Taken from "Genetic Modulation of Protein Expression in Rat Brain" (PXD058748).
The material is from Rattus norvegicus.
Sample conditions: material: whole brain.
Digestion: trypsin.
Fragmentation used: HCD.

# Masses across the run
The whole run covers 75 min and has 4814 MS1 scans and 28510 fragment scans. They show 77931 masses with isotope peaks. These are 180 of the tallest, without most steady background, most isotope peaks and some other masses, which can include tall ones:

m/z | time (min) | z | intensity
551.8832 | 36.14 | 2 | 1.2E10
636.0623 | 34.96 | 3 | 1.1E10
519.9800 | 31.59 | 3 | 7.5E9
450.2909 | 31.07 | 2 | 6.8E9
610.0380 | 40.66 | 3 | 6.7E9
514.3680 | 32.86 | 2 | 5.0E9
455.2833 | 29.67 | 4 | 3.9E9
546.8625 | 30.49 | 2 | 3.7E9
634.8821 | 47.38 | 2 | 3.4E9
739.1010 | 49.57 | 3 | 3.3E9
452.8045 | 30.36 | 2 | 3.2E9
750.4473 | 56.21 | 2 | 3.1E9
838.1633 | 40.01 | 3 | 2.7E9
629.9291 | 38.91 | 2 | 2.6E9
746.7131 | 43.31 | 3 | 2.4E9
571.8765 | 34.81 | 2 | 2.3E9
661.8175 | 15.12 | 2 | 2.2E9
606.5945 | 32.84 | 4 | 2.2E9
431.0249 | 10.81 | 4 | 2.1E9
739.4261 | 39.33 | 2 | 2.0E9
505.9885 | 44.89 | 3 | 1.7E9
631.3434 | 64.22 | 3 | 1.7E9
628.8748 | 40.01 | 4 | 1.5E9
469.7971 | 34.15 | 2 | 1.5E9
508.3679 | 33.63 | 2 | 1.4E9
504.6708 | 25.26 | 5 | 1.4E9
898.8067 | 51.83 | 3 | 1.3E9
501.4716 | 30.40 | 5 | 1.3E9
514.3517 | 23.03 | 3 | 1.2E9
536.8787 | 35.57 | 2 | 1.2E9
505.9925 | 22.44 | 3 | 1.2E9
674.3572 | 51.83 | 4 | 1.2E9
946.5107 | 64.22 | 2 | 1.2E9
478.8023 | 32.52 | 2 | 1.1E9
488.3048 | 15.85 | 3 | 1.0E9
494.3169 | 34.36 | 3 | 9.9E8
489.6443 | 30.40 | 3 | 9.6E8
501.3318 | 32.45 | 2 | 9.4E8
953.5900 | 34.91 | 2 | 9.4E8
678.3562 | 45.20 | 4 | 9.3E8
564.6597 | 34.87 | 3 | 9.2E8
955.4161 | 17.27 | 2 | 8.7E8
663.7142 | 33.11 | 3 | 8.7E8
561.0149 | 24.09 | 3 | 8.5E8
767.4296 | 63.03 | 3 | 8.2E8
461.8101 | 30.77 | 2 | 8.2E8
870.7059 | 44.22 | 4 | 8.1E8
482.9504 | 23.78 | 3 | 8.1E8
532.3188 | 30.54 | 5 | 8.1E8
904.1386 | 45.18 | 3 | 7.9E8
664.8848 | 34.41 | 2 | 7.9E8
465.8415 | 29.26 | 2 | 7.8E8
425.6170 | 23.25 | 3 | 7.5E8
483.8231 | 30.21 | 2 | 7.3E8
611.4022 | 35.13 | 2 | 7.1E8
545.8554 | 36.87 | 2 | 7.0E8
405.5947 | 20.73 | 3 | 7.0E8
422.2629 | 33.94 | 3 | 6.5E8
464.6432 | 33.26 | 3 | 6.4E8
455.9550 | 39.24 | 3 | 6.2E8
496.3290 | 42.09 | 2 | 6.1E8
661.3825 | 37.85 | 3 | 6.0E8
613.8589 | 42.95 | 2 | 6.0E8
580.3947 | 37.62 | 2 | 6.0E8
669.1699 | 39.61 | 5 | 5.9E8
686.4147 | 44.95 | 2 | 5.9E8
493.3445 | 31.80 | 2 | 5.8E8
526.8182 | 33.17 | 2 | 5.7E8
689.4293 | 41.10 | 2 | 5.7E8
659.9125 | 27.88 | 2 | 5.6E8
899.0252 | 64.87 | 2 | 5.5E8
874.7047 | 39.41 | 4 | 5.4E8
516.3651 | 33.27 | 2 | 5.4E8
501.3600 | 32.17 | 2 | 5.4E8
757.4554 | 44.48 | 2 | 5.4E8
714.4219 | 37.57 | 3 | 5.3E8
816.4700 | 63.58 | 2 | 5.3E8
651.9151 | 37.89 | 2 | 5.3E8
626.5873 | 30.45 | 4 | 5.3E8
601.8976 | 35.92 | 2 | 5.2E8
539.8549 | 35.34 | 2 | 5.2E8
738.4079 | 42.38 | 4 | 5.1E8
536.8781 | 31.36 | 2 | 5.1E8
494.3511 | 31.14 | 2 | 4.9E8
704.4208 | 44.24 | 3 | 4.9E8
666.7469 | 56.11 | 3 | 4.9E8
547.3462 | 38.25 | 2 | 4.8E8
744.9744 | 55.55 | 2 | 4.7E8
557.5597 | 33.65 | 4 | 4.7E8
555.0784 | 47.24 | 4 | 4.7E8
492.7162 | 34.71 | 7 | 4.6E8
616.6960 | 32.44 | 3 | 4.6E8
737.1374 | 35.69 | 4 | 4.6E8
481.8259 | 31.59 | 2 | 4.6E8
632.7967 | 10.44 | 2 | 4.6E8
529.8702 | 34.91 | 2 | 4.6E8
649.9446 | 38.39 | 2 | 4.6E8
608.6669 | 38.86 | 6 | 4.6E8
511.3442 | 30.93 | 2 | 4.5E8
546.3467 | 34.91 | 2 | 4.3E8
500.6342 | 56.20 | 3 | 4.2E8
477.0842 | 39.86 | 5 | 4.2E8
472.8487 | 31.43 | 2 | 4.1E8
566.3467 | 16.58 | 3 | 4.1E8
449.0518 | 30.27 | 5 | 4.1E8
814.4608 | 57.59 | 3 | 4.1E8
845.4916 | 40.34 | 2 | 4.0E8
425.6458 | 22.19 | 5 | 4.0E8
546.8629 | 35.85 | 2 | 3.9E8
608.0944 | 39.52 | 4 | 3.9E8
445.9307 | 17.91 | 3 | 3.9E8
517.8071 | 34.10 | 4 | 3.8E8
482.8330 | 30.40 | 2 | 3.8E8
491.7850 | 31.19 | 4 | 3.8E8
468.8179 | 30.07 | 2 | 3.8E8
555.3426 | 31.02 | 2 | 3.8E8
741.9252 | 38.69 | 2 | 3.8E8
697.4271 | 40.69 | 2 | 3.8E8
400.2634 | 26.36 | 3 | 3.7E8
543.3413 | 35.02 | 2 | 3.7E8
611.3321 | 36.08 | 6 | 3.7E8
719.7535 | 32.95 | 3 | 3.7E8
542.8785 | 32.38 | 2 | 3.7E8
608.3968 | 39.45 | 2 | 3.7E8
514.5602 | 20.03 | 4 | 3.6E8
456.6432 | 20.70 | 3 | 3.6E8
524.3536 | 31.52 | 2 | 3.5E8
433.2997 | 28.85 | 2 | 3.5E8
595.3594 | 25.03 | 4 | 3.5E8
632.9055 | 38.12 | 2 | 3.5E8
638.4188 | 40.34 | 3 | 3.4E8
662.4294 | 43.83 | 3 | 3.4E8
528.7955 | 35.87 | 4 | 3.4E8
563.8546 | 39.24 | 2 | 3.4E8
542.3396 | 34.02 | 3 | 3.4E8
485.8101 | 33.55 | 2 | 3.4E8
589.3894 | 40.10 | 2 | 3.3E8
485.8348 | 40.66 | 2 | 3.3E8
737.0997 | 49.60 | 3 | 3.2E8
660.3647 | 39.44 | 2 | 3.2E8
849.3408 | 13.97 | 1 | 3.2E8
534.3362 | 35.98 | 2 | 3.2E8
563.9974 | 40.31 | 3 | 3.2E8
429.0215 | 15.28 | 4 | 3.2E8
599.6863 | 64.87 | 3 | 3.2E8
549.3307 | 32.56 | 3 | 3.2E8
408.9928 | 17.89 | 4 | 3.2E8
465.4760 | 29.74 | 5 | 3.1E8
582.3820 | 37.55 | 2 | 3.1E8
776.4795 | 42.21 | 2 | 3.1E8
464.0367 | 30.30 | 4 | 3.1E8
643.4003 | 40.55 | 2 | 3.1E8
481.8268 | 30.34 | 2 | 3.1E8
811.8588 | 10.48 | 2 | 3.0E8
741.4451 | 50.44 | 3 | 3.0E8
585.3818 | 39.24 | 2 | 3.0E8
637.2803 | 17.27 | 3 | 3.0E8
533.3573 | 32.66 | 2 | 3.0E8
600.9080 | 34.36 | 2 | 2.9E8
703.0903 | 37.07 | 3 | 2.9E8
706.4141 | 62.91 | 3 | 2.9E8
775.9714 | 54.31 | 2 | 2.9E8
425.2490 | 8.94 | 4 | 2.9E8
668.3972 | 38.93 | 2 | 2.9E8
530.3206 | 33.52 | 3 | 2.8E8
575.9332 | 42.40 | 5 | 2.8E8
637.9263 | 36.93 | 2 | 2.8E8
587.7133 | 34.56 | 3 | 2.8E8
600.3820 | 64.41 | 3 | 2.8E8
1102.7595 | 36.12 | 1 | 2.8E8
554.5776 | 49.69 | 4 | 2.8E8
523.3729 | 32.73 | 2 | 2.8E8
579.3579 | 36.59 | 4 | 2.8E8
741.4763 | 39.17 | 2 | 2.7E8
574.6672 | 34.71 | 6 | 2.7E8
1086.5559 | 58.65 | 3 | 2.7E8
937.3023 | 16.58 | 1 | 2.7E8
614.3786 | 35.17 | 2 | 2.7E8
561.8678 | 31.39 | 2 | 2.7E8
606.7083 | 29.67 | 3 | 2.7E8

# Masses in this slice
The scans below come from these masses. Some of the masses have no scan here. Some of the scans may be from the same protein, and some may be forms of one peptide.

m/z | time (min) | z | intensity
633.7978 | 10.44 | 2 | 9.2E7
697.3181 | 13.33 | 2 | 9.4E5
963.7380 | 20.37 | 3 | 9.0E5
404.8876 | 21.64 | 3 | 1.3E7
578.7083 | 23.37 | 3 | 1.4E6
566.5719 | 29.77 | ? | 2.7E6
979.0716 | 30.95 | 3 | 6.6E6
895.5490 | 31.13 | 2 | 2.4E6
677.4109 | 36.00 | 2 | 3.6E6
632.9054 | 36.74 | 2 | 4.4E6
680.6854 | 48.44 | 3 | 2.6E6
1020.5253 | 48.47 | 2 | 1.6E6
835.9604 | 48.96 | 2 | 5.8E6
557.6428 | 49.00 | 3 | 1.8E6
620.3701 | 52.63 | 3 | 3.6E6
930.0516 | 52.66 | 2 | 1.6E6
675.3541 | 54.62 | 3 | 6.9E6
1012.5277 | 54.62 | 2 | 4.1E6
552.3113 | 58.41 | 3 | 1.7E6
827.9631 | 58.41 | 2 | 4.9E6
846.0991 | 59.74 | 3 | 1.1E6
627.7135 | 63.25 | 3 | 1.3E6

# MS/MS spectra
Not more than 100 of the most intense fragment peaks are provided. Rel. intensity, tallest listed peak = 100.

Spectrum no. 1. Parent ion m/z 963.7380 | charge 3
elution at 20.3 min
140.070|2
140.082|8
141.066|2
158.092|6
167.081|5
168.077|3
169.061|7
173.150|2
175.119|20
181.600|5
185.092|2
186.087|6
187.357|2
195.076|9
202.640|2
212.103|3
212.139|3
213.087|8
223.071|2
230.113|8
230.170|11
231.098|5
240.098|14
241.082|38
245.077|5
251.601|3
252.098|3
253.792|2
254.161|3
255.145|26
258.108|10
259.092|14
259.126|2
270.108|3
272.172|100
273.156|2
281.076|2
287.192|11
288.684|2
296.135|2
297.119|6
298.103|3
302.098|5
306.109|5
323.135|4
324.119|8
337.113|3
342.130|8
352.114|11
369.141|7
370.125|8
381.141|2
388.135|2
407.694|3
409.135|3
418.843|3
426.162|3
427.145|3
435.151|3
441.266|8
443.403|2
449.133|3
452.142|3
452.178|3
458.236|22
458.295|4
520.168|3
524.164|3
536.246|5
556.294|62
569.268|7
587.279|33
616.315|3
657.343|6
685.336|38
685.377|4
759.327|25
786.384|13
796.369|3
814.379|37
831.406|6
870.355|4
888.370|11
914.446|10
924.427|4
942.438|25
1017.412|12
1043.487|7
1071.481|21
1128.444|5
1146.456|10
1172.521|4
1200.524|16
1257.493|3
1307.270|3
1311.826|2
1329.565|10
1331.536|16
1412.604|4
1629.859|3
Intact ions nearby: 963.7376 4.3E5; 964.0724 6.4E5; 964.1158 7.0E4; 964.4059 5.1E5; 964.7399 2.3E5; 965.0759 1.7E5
Assignment: [+229.1629]-GPGDEEQEEETQGQEEEGDEGEPR, confident, 99%
From: E3 ubiquitin-protein ligase RNF167 (Rnf167, Q5XIL0)
Peak identities:
  272.172 y2
  556.294 b4
  685.336 b5
  241.082 int. EE-H2O
  814.379 b6
  587.279 y5
  255.145 y2-NH3
  759.327 y7
  942.438 b7
  458.236 y4
  1071.481 b8
  175.119 y1
  1200.524 b9
  1331.536 y12
  240.098 int. EQ-H2O
  259.092 int. EE
  786.384 a6
  1017.412 y9
  230.170 cleaved tag
  888.370 y8
  287.192 b1
  914.446 a7
  1146.456 y10
  1329.565 b10
  258.108 int. EQ
  441.266 b3
  370.125 int. EEE-H2O
  230.113 int. TQ
  213.087 int. ET-H2O
  569.268 y5-H2O
  1043.487 a8
  657.343 a5
  186.087 int. QG
  158.092 y1-NH3
  231.098 int. ET
  245.077 int. DE
  302.098 int. GDE
  1128.444 y10-H2O
  1172.521 a9
  1412.604 b11-H2O
  870.355 y8-H2O
  924.427 b7-H2O
  212.103 int. TQ-H2O
  796.369 b6-H2O
  270.108 int. PGD
  1257.493 y11-NH3
  254.161 y2-H2O
  388.135 int. EEE

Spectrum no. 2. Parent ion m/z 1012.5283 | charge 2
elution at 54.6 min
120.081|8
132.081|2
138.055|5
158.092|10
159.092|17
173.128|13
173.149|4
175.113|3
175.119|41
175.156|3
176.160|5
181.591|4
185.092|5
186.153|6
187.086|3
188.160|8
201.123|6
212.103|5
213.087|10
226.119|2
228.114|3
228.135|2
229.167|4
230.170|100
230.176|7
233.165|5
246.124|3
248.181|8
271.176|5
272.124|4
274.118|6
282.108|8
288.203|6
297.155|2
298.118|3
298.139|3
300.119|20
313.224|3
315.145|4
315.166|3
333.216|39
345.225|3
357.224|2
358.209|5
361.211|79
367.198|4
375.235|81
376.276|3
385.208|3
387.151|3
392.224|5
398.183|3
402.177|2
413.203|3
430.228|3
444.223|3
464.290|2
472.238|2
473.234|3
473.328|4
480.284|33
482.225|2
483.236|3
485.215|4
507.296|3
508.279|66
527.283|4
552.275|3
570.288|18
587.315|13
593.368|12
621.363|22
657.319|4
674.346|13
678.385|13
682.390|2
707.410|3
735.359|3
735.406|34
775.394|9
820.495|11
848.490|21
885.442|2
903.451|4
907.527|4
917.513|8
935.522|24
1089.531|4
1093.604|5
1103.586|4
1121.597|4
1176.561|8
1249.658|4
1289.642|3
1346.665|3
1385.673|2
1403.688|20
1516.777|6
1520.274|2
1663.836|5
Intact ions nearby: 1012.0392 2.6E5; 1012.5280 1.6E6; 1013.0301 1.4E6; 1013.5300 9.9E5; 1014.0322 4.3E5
Assignment: [+229.1629]-MFIGGLSWQTSPDSLR, confident, 99%
From: Musashi RNA-binding protein 2 (Msi2, A0A8I6GG20)
Peak identities:
  230.170 cleaved tag
  375.235 y3
  361.211 b1
  508.279 b2
  175.119 y1
  333.216 a1
  735.406 b5
  480.284 a2
  935.522 b7
  621.363 b3
  848.490 b6
  300.119 int. SPD
  1403.688 y13
  570.288 y5-NH3
  159.092 immonium W
  173.128 int. LS-CO
  587.315 y5
  678.385 b4
  674.346 y6
  593.368 a3
  820.495 a6
  158.092 y1-NH3
  213.087 int. PD
  775.394 y7
  120.081 immonium F
  282.108 int. SPD-H2O
  1176.561 y10
  917.513 b7-H2O
  288.203 y2
  274.118 int. SW
  1516.777 y14
  201.123 int. LS
  185.092 int. SP
  358.209 y3-NH3
  1093.604 a8
  1663.836 y15
  271.176 y2-NH3
  657.319 y6-NH3
  903.451 y8
  1089.531 y9
  315.145 int. WQ
  1121.597 b8
  1249.658 b9
  907.527 a7
  1103.586 b8-H2O
  246.124 int. SW-CO
  1289.642 y11
  387.151 int. SPDS
  473.234 y4-NH3
  707.410 a5
  413.203 int. PDSL
  444.223 int. GLSW
  1346.665 y12
  315.166 int. GGLS
  357.224 y3-H2O
  1385.673 y13-H2O
  402.177 int. SWQ
  228.135 int. IGG
  885.442 y8-H2O

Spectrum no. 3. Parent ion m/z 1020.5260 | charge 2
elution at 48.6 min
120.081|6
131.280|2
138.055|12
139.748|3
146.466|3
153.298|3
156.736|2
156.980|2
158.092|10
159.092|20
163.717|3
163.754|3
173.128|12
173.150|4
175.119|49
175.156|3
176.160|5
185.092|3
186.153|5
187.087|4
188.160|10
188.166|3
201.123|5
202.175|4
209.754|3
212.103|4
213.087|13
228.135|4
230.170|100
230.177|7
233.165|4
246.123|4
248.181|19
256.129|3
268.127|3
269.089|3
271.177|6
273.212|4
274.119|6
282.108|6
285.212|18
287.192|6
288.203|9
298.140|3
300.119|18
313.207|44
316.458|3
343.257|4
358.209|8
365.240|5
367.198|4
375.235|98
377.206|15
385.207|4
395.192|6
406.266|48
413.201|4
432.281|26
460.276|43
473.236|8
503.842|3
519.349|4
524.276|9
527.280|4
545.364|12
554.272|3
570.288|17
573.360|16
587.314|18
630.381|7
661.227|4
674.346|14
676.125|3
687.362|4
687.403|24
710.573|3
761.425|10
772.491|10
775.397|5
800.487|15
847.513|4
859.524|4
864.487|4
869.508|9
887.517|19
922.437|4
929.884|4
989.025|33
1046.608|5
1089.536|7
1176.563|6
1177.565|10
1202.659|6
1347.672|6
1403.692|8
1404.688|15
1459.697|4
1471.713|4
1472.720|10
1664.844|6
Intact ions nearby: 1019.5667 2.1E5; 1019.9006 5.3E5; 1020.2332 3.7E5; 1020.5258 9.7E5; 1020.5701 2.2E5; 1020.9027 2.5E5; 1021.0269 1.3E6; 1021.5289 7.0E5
Relative to scan 2, this peptide measures about 16.00 Da heavier. Recurring here: that scan's y2, y3, y5, y6, y7, y9, y10 and y13. Shifted by that mass: scan 2's b1 to 377.206, b2 to 524.276, b6 to 864.487.
Assignment: [+229.1629]-M[+15.9949]FIGGLSWQTSPDSLR, confident, 99%
From: Musashi RNA-binding protein 2 (Msi2, A0A8I6GG20)
Peak identities:
  230.170 cleaved tag
  375.235 y3
  175.119 y1
  460.276 b2-CH4SO
  687.403 b5-CH4SO
  159.092 immonium W
  887.517 b7-CH4SO
  587.314 y5
  300.119 int. SPD
  570.288 y5-NH3
  573.360 b3-CH4SO
  800.487 b6-CH4SO
  377.206 b1
  674.346 y6
  158.092 y1-NH3
  288.203 y2
  524.276 b2
  473.236 y4-NH3
  1403.692 y13
  358.209 y3-NH3
  1089.536 y9
  630.381 b4-CH4SO
  282.108 int. SPD-H2O
  120.081 immonium F
  271.177 y2-NH3
  1176.563 y10
  775.397 y7
  413.201 int. PDSL
  864.487 b6
  228.135 int. IGG

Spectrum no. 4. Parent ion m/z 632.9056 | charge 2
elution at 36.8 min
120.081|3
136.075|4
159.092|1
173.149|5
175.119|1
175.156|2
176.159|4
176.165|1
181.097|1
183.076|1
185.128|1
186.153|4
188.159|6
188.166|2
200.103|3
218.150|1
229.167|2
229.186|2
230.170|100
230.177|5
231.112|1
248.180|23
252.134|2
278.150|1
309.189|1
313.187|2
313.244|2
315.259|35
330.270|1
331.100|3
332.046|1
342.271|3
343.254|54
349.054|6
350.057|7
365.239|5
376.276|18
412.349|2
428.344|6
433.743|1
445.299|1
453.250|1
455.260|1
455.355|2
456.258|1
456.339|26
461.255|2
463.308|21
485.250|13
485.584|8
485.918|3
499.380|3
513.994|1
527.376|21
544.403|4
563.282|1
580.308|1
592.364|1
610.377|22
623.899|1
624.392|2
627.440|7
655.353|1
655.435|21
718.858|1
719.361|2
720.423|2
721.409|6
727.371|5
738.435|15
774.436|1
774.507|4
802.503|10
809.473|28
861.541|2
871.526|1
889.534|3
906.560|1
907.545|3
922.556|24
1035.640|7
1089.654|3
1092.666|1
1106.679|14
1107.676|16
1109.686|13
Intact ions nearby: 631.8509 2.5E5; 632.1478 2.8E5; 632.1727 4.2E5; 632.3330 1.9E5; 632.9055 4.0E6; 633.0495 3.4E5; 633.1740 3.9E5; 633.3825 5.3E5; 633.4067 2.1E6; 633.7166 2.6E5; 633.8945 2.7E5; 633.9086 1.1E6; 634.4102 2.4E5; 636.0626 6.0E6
Assignment: [+229.1629]-IIAQFSK[+229.1629], confident, 99%
From: NHS-like 2 (Nhsl2, A0ABK0LAX7)
Peak identities:
  230.170 cleaved tag
  343.254 b1
  315.259 a1
  809.473 y5
  456.339 b2
  922.556 y6
  610.377 y3
  527.376 b3
  655.435 b4
  463.308 y2
  376.276 y1
  738.435 y4
  802.503 b5
  627.440 a4
  721.409 y4-NH3
  428.344 a2
  774.507 a5
  889.534 b6
  120.081 immonium F
  499.380 a3
  200.103 int. AQ
  720.423 y4-H2O
  313.187 int. IAQ
  861.541 a6
  624.392 prec-NH3^2
  185.128 int. IA
  592.364 y3-H2O
  445.299 y2-H2O
  623.899 prec-H2O^2
  871.526 b6-H2O

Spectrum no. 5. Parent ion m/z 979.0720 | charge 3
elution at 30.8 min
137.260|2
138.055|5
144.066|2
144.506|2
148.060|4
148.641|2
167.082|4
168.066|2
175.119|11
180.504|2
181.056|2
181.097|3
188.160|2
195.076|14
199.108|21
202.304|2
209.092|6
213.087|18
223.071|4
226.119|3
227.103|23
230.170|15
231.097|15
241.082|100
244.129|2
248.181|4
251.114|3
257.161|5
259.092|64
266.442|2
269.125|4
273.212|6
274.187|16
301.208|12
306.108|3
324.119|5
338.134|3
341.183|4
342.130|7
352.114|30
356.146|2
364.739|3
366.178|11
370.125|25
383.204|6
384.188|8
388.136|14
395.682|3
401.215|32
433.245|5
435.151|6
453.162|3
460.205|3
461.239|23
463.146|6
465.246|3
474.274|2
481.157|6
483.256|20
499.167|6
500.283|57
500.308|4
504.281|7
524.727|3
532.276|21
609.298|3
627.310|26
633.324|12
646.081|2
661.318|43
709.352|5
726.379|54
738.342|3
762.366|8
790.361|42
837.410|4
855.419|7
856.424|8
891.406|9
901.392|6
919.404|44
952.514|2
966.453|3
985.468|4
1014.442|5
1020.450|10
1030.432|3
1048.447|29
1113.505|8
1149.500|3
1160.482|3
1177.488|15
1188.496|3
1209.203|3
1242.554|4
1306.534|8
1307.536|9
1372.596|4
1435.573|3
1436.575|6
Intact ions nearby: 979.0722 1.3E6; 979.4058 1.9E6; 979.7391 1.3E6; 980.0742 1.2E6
Assignment: [+229.1629]-AC[+57.0215]AEEEEEEEEEEEEEPEPERV, confident, 99%
From: Methyl-CpG binding domain protein 3 (Mbd3, F7EY92)
Peak identities:
  241.082 int. EE-H2O
  259.092 int. EE
  500.283 y4
  726.379 y6
  919.404 b6
  661.318 b4
  790.361 b5
  1048.447 b7
  370.125 int. EEE-H2O
  227.103 int. EP
  461.239 b2
  532.276 b3
  199.108 int. EP-CO
  483.256 y4-NH3
  274.187 y2
  1177.488 b8
  231.097 int. EE-CO
  230.170 cleaved tag
  388.136 int. EEE
  301.208 b1
  633.324 a4
  1020.450 a7
  891.406 a6
  1307.536 b9+i
  1306.534 b9
  1113.505 y9
  762.366 a5
  504.281 a3
  855.419 y7
  901.392 b6-H2O
  209.092 int. EP-H2O
  273.212 a1
  383.204 int. PER
  709.352 y6-NH3
  433.245 a2
  257.161 y2-NH3
  837.410 y7-H2O
  1242.554 y10
  1149.500 a8
  609.298 int. PEPER
  1435.573 b10
  966.453 y8-H2O
  1030.432 b7-H2O
  338.134 int. EEP-H2O
  356.146 int. EEP

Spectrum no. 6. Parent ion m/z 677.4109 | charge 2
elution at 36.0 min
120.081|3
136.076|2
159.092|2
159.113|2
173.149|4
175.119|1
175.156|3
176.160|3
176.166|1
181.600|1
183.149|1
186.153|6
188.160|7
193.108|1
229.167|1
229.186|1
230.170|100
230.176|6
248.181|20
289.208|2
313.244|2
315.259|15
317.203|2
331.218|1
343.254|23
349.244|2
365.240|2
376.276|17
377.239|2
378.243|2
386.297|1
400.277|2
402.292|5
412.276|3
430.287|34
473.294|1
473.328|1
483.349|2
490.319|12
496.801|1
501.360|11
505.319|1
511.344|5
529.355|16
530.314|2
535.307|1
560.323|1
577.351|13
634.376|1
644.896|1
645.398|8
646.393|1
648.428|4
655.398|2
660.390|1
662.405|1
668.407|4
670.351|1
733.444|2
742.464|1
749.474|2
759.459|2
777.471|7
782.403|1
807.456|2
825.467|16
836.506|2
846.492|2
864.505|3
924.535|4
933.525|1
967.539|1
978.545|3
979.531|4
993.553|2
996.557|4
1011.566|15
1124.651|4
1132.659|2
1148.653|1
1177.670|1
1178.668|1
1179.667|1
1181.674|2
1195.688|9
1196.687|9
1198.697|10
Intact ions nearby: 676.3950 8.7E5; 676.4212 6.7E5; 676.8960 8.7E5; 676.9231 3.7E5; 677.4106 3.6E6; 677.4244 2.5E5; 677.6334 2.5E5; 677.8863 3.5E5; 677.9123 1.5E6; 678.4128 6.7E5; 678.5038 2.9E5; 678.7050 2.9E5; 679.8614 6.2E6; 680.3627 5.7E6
Assignment: [+229.1629]-LSVFTSNK[+229.1629], confident, 99%
From: Vacuolar protein sorting 13 homolog D (Vps13d, A0A8I6GHP9)
Peak identities:
  230.170 cleaved tag
  430.287 b2
  343.254 b1
  376.276 y1
  529.355 b3
  825.467 y5
  315.259 a1
  1011.566 y7
  577.351 y3
  490.319 y2
  501.360 a3
  777.471 b5
  402.292 a2
  511.344 b3-H2O
  924.535 y6
  668.407 prec-H2O^2
  864.505 b6
  120.081 immonium F
  412.276 b2-H2O
  978.545 b7
  846.492 b6-H2O
  759.459 b5-H2O
  807.456 y5-H2O
  993.553 y7-H2O
  749.474 a5
  836.506 a6
  473.294 y2-NH3
  660.390 y4-H2O
  560.323 y3-NH3

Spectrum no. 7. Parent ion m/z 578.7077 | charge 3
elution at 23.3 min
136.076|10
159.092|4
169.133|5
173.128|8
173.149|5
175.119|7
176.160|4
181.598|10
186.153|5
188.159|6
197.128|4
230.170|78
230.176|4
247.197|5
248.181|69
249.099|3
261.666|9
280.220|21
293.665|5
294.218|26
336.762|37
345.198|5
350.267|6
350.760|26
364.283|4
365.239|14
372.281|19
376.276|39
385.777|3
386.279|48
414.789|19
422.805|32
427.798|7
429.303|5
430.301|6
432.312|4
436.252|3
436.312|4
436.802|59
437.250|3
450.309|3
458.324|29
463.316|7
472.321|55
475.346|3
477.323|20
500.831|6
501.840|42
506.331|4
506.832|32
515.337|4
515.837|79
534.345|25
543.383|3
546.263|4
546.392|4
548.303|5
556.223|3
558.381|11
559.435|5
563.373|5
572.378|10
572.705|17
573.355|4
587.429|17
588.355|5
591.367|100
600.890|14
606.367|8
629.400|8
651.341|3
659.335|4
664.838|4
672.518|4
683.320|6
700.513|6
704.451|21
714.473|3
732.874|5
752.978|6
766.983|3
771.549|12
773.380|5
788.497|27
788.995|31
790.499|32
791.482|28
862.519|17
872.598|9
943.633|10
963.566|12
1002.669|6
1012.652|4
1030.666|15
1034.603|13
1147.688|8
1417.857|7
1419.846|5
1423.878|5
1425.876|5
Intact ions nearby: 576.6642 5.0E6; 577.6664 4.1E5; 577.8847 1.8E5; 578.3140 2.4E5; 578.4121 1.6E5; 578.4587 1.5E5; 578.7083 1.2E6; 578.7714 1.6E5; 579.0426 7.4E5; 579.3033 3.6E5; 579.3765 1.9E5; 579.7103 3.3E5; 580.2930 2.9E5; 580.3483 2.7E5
Assignment: [+229.1629]-K[+229.1629]IATASIGGTK[+229.1629], confident, 99%
From: Vacuolar protein sorting 13 homolog D (Vps13d, A0A8I6GHP9)
Peak identities:
  591.367 y4
  515.837 b6^2
  230.170 cleaved tag
  436.802 b4^2
  472.321 b5^2
  386.279 b3^2
  376.276 y1
  506.832 b6-H2O^2
  791.482 y6
  294.218 b1^2
  350.760 b2^2
  534.345 y3
  704.451 y5
  477.323 y2
  862.519 y7
  572.705 prec-H2O^3
  587.429 b1
  1030.666 b6
  600.890 b8^2
  1034.603 y9
  963.566 y8
  771.549 b3
  572.378 b7^2
  943.633 b5
  872.598 b4
  629.400 b9^2
  1147.688 y10
  463.316 b5-H2O^2
  427.798 b4-H2O^2
  700.513 b2
  1002.669 a6
  563.373 b7-H2O^2
  559.435 a1
  1012.652 b6-H2O
  573.355 y4-H2O
  672.518 a2

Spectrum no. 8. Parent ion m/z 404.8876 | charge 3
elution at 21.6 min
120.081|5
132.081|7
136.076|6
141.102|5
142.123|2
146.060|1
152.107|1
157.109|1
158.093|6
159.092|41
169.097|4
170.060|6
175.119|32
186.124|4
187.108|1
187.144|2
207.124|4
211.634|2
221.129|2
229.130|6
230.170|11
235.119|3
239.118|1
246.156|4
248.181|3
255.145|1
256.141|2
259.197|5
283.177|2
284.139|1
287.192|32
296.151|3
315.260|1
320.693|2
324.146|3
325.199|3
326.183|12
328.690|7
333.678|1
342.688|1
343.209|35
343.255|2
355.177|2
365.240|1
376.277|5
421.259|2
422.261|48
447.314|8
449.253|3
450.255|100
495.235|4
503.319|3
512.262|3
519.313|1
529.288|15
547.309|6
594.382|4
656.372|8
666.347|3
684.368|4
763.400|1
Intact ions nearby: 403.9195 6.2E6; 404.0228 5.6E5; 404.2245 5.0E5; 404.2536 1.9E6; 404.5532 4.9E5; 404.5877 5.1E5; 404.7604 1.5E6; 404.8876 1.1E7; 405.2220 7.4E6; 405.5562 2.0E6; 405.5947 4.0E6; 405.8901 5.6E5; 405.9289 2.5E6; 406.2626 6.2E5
Assignment: [+229.1629]-GYPHWPAR, confident, 99%
From: Hepatoma-derived growth factor-related protein 2 (Hdgfl2, Q925G1) (or a close relative)
Peak identities:
  450.255 b2
  422.261 a2
  159.092 immonium W
  343.209 y3
  175.119 y1
  287.192 b1
  529.288 y4
  326.183 y3-NH3
  230.170 cleaved tag
  656.372 a4
  136.076 immonium Y
  158.093 y1-NH3
  229.130 y2-NH3
  547.309 b3
  141.102 int. PA-CO
  259.197 a1
  684.368 b4
  246.156 y2
  169.097 int. PA
  207.124 int. PH-CO
  235.119 int. PH
  666.347 y5
  325.199 y3-H2O
  296.151 int. HW-CO
  512.262 y4-NH3
  324.146 int. HW
  355.177 int. WPA
  342.688 b4^2
  519.313 a3
  333.678 y5^2
  157.109 y1-H2O
  763.400 y6
  284.139 int. WP

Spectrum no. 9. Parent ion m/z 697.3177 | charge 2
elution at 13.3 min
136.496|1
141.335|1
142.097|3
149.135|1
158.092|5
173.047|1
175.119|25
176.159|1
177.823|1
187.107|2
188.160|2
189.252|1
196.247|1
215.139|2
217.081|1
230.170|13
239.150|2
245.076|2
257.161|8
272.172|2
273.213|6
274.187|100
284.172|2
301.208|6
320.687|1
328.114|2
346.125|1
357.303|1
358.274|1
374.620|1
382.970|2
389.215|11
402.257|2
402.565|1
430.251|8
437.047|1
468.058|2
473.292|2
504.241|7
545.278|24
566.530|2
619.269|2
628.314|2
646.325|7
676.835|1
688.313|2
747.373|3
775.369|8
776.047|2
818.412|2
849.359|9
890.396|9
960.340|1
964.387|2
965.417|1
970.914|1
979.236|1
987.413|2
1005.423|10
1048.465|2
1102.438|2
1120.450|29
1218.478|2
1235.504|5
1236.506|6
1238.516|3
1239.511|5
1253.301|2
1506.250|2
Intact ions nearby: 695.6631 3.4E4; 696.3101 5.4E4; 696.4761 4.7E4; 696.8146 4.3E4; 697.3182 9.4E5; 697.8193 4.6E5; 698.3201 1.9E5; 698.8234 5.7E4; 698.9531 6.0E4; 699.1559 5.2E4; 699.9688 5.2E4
Assignment: [+229.1629]-AEDTEDDDVR, confident, 99%
From: HIRA interacting protein 3 (Hirip3, E9PSX7)
Peak identities:
  274.187 y2
  1120.450 b8
  175.119 y1
  545.278 b3
  230.170 cleaved tag
  389.215 y3
  1005.423 b7
  849.359 y7
  890.396 b6
  257.161 y2-NH3
  775.369 b5
  430.251 b2
  646.325 b4
  504.241 y4
  301.208 b1
  273.213 a1
  158.092 y1-NH3
  747.373 a5
  402.257 a2
  987.413 b7-H2O
  619.269 y5
  628.314 b4-H2O
  964.387 y8
  688.313 prec-H2O^2
  1102.438 b8-H2O
  245.076 int. ED
  328.114 int. EDT-H2O
  346.125 int. EDT
  217.081 int. DT

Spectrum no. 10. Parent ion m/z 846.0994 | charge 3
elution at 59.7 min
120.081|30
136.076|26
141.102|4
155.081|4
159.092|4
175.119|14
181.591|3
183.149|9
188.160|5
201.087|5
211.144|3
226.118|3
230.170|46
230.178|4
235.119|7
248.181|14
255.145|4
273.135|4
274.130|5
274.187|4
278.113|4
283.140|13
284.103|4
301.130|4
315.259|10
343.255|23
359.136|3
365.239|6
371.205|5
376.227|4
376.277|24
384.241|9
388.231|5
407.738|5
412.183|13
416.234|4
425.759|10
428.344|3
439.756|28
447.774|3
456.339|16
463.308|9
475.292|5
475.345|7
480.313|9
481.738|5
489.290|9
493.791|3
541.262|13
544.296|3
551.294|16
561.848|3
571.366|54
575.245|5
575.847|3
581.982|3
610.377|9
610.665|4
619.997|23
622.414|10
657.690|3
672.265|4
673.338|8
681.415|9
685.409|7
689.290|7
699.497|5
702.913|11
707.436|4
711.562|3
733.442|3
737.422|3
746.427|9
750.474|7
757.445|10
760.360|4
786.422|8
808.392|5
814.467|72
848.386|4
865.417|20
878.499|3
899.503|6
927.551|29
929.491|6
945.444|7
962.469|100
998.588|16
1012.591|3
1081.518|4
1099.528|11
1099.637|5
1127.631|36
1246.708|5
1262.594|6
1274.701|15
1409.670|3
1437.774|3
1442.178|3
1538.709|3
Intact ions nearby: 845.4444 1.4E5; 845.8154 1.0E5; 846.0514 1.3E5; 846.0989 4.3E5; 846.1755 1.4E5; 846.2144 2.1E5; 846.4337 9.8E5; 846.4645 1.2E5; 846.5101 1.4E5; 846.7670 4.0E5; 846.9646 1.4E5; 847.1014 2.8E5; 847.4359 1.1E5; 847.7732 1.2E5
Assignment: [+229.1629]-LIDWGLAEFYHPGQEYNVR, confident, 99%
From: Casein kinase II subunit alpha (Csnk2a1, P19139)
Peak identities:
  962.469 y8
  814.467 b5
  571.366 b3
  230.170 cleaved tag
  1127.631 b8
  120.081 immonium F
  927.551 b6
  136.076 immonium Y
  343.255 b1
  865.417 y7
  998.588 b7
  551.294 y4
  456.339 b2
  1274.701 b9
  175.119 y1
  412.183 int. PGQE
  283.140 int. PGQ
  541.262 y9-H2O^2
  1099.528 y9
  757.445 b4
  315.259 a1
  235.119 int. HP
  945.444 y8-NH3
  689.290 int. PGQEYN
  1262.594 y10
  1246.708 a9
  808.392 y6
  201.087 int. AE
  1099.637 a8
  481.738 y8^2
  371.205 y3-NH3
  388.231 y3
  575.245 int. PGQEY
  1081.518 y9-H2O
  159.092 immonium W
  301.130 int. YH
  155.081 int. PG
  273.135 int. YH-CO
  278.113 int. YN
  274.187 y2
  848.386 y7-NH3
  428.344 a2
  1409.670 y11
  1437.774 b10
  359.136 int. DWG
  1538.709 y12

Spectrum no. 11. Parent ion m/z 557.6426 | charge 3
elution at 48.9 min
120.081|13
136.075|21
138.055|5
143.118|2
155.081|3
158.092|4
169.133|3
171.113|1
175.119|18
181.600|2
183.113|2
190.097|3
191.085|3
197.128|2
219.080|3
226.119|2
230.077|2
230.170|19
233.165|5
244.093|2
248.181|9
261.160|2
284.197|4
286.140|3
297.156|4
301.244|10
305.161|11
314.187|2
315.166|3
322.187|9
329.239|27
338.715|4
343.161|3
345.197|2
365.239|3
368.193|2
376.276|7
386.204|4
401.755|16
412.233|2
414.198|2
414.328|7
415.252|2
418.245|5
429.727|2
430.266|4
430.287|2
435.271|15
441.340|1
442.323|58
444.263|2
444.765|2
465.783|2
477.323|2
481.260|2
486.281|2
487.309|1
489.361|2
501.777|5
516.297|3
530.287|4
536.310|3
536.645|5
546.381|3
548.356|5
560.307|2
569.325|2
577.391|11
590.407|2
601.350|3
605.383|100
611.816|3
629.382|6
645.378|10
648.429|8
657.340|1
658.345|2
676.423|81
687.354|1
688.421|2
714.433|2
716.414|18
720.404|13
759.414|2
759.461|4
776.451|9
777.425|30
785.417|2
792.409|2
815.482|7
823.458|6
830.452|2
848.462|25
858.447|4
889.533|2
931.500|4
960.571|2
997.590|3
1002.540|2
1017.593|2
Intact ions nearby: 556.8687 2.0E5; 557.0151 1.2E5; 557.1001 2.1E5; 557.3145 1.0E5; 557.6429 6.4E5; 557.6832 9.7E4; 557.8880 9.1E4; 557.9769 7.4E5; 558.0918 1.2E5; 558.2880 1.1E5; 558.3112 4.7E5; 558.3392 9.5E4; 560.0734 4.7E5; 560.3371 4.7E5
Assignment: [+229.1629]-VIYAM[+15.9949]AGDGLLFR, confident, 99%
From: Solute carrier family 7, member 14 (Slc7a14, D3ZSU3)
Peak identities:
  605.383 b3
  676.423 b4
  442.323 b2
  777.425 y7
  329.239 b1
  848.462 y8
  136.075 immonium Y
  230.170 cleaved tag
  175.119 y1
  435.271 y3
  120.081 immonium F
  720.404 y6
  305.161 y2-NH3
  577.391 a3
  301.244 a1
  322.187 y2
  648.429 a4
  414.328 a2
  823.458 b5
  233.165 int. LF-CO
  418.245 y3-NH3
  536.645 prec-CH4SO^3+i
  548.356 y4
  931.500 y9-CH4SO
  759.461 b5-CH4SO
  158.092 y1-NH3
  284.197 int. GLL
  536.310 prec-CH4SO^3
  286.140 int. DGL
  219.080 int. AM[+15.9949]
  343.161 int. GDGL
  191.085 int. AM[+15.9949]-CO
  230.077 int. GDG
  143.118 int. GL-CO
  830.452 y8-H2O
  261.160 int. LF
  1002.540 y10-CH4SO
  759.414 y7-H2O
  244.093 int. AGD
  171.113 int. GL

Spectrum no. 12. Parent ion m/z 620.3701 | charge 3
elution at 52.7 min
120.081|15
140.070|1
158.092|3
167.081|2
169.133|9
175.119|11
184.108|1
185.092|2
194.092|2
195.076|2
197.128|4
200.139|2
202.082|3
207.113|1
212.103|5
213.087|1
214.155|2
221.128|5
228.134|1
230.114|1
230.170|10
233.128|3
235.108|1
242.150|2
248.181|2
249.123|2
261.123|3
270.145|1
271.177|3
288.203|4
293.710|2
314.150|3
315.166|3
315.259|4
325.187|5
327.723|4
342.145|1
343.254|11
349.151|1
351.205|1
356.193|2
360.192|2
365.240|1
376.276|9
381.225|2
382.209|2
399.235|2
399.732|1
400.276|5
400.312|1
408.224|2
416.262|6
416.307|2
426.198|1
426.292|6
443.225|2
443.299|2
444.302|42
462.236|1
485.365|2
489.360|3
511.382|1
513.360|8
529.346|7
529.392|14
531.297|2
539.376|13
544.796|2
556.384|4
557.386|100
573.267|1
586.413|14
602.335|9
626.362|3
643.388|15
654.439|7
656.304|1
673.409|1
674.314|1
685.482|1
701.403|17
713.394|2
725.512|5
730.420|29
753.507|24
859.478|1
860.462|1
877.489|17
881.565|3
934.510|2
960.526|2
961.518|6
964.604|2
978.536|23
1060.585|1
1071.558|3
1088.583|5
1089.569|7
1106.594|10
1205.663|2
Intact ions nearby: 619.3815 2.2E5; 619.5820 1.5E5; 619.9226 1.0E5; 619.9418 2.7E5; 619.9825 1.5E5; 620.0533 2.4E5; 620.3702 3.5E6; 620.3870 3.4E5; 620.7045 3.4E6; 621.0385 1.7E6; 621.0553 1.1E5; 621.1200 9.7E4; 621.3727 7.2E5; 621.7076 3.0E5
Assignment: [+229.1629]-ITIPVQTFSNLQIR, confident, 99%
From: Glial fibrillary acidic protein (Gfap, P47819)
Peak identities:
  557.386 b3
  444.302 b2
  730.420 y6
  753.507 b5
  978.536 y8
  877.489 y7
  643.388 y5
  120.081 immonium F
  529.392 a3
  539.376 b3-H2O
  343.254 b1
  175.119 y1
  230.170 cleaved tag
  1106.594 y9
  169.133 int. PV-CO
  1089.569 y9-NH3
  529.346 y4
  654.439 b4
  426.292 b2-H2O
  416.262 y3
  961.518 y8-NH3
  725.512 a5
  1088.583 y9-H2O
  221.128 int. TF-CO
  325.187 int. PVQ
  212.103 int. QT-H2O
  288.203 y2
  197.128 int. PV
  315.259 a1
  881.565 b6
  315.166 int. SNL
  626.362 y5-NH3
  202.082 int. SN
  158.092 y1-NH3
  271.177 y2-NH3
  242.150 int. LQ
  214.155 int. LQ-CO
  399.235 y3-NH3
  713.394 y6-NH3
  964.604 b7-H2O
  544.796 y9-H2O^2
  356.193 int. NLQ
  960.526 y8-H2O
  443.225 int. SNLQ
  416.307 a2
  1205.663 y10
  200.139 int. VQ-CO
  249.123 int. TF
  860.462 y7-NH3
  207.113 int. FS-CO
  859.478 y7-H2O
  349.151 int. FSN
  462.236 int. FSNL
  235.108 int. FS
  228.134 int. VQ
  230.114 int. QT

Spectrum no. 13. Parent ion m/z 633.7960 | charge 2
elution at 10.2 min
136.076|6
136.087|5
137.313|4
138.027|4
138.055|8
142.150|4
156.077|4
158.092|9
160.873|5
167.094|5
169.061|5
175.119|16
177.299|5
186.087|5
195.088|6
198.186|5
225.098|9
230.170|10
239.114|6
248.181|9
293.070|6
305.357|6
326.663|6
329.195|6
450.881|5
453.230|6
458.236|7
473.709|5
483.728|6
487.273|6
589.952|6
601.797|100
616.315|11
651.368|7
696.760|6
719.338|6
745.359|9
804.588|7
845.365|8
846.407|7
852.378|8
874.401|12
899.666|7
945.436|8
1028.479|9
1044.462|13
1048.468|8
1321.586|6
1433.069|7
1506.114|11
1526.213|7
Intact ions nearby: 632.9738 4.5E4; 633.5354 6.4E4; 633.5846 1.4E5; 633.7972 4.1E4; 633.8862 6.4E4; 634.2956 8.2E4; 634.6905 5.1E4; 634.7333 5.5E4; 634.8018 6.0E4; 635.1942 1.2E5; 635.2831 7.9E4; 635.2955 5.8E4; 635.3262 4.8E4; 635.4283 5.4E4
Assignment: [+229.1629]-QEEEEAM[+15.9949]R, confident, 99%
From: YTH domain-containing family protein (Ythdf3, A6IH99)
Peak identities:
  601.797 prec-CH4SO^2
  175.119 y1
  874.401 b5
  616.315 b3
  230.170 cleaved tag
  158.092 y1-NH3
  1028.479 b7-CH4SO
  745.359 b4
  845.365 y7-CH4SO
  945.436 b6
  846.407 a5
  458.236 y4-CH4SO
  487.273 b2
  329.195 y3-CH4SO

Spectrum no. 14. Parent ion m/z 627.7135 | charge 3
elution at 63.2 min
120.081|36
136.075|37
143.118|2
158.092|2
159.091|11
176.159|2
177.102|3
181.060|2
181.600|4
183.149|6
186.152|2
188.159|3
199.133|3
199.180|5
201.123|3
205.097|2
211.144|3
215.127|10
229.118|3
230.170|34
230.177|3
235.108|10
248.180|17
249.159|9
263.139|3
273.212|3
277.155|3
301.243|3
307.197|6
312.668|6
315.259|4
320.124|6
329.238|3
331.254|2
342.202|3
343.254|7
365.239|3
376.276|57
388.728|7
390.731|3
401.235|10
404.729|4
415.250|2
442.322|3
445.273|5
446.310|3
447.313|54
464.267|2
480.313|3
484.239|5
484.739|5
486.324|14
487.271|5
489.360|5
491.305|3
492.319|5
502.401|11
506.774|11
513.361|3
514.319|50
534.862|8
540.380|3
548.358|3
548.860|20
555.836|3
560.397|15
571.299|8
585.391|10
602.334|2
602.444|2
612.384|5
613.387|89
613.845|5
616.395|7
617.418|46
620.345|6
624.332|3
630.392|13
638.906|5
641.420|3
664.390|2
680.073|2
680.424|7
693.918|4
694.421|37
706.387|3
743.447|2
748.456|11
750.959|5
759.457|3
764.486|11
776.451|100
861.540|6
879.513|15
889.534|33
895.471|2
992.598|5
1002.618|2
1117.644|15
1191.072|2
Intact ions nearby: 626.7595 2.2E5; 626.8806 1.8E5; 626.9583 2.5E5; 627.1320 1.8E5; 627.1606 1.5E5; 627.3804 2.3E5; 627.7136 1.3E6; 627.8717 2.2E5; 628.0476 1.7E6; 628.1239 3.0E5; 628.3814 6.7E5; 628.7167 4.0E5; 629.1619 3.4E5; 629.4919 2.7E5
Assignment: [+229.1629]-GNLVYIIDFGLAK[+229.1629], confident, 99%
From: Casein kinase I isoform delta (Csnk1d, Q06486)
Peak identities:
  776.451 b5
  613.387 b4
  376.276 y1
  447.313 y2
  514.319 b3
  617.418 y4
  136.075 immonium Y
  120.081 immonium F
  230.170 cleaved tag
  889.534 b6
  879.513 y6
  560.397 y3
  1117.644 b8
  486.324 a3
  748.456 a5
  764.486 y5
  401.235 b2
  585.391 a4
  249.159 int. YI-CO
  320.124 int. DFG
  861.540 a6
  992.598 y7
  277.155 int. YI
  177.102 int. FG-CO
  201.123 int. ID-CO
  342.202 int. IID
  263.139 int. VY
  229.118 int. ID
  1002.618 b7
  205.097 int. FG

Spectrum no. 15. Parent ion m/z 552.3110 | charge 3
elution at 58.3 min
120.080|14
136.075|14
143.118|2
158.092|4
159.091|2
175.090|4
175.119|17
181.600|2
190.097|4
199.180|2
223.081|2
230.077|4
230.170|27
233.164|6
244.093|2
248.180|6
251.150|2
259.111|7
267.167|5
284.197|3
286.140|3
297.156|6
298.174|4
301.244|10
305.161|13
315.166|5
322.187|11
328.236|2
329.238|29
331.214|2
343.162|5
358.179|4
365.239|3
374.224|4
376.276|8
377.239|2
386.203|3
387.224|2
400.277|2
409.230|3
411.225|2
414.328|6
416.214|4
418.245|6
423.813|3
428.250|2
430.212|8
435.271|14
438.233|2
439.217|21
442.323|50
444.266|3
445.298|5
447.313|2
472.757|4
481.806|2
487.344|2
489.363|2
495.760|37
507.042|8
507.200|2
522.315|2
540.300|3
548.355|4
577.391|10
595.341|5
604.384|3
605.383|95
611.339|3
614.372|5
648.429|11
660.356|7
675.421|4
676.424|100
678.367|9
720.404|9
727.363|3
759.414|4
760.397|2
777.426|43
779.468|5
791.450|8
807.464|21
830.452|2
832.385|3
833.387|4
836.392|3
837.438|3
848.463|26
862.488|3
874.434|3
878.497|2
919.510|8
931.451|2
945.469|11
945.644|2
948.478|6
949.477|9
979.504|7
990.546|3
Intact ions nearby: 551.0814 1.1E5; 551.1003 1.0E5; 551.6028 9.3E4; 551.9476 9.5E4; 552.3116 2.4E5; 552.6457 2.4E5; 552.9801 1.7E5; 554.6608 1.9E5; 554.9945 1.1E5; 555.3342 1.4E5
Relative to scan 11, this peptide measures about 15.99 Da lighter. The peaks in common include that scan's b4, y1, y2, y3, y4, y6, y7 and y8. Shifted by that mass: that scan's b5 to 807.464.
Assignment: [+229.1629]-VIYAMAGDGLLFR, confident, 99%
From: Solute carrier family 7, member 14 (Slc7a14, D3ZSU3)
Peak identities:
  676.424 b4
  605.383 b3
  442.323 b2
  777.426 y7
  329.238 b1
  230.170 cleaved tag
  848.463 y8
  807.464 b5
  175.119 y1
  136.075 immonium Y
  435.271 y3
  120.080 immonium F
  305.161 y2-NH3
  648.429 a4
  322.187 y2
  577.391 a3
  301.244 a1
  720.404 y6
  979.504 y9
  418.245 y3-NH3
  414.328 a2
  779.468 a5
  343.162 int. GDGL
  759.414 y7-H2O
  158.092 y1-NH3
  230.077 int. GDG
  548.355 y4
  284.197 int. GLL
  286.140 int. DGL
  878.497 b6
  760.397 y7-NH3
  244.093 int. AGD
  830.452 y8-H2O

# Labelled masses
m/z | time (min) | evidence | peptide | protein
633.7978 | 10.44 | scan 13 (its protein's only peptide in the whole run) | [+229.1629]-QEEEEAM[+15.9949]R | Ythdf3 (rests on one peptide)
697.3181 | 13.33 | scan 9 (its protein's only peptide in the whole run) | [+229.1629]-AEDTEDDDVR | Hirip3 (rests on one peptide)
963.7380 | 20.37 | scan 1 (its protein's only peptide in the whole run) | [+229.1629]-GPGDEEQEEETQGQEEEGDEGEPR | Rnf167 (rests on one peptide)
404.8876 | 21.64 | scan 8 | [+229.1629]-GYPHWPAR | Hdgfl2 (or a close relative)
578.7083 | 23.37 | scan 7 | [+229.1629]-K[+229.1629]IATASIGGTK[+229.1629] | Vps13d
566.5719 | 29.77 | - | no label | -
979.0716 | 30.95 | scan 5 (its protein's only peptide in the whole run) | [+229.1629]-AC[+57.0215]AEEEEEEEEEEEEEPEPERV | Mbd3 (rests on one peptide)
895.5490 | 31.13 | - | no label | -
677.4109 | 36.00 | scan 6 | [+229.1629]-LSVFTSNK[+229.1629] | Vps13d
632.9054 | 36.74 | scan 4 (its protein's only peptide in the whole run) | [+229.1629]-IIAQFSK[+229.1629] | Nhsl2 (rests on one peptide)
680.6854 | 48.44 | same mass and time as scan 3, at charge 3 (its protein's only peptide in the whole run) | [+229.1629]-M[+15.9949]FIGGLSWQTSPDSLR | Msi2 (rests on one peptide)
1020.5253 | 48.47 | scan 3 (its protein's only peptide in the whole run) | [+229.1629]-M[+15.9949]FIGGLSWQTSPDSLR | Msi2 (rests on one peptide)
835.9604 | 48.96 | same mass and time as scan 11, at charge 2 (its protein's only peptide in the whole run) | [+229.1629]-VIYAM[+15.9949]AGDGLLFR | Slc7a14 (rests on one peptide)
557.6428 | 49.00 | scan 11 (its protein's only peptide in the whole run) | [+229.1629]-VIYAM[+15.9949]AGDGLLFR | Slc7a14 (rests on one peptide)
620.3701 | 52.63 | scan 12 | [+229.1629]-ITIPVQTFSNLQIR | Gfap
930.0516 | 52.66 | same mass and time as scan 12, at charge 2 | [+229.1629]-ITIPVQTFSNLQIR | Gfap
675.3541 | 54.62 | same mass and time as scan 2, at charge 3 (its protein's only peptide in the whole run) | [+229.1629]-MFIGGLSWQTSPDSLR | Msi2 (rests on one peptide)
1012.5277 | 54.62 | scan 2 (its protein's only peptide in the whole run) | [+229.1629]-MFIGGLSWQTSPDSLR | Msi2 (rests on one peptide)
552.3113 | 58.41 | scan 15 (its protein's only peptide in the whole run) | [+229.1629]-VIYAMAGDGLLFR | Slc7a14 (rests on one peptide)
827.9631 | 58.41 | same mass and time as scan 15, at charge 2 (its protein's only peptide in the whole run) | [+229.1629]-VIYAMAGDGLLFR | Slc7a14 (rests on one peptide)
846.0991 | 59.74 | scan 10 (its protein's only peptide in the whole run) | [+229.1629]-LIDWGLAEFYHPGQEYNVR | Csnk2a1 (rests on one peptide)
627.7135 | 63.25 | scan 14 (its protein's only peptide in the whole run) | [+229.1629]-GNLVYIIDFGLAK[+229.1629] | Csnk1d (rests on one peptide)

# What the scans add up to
- Scans 6 and 7: 2 peptides of Vacuolar protein sorting 13 homolog D (Vps13d, A0A8I6GHP9). These scans cover residues 1194-1204 and 3999-4006 of its 4390 residues.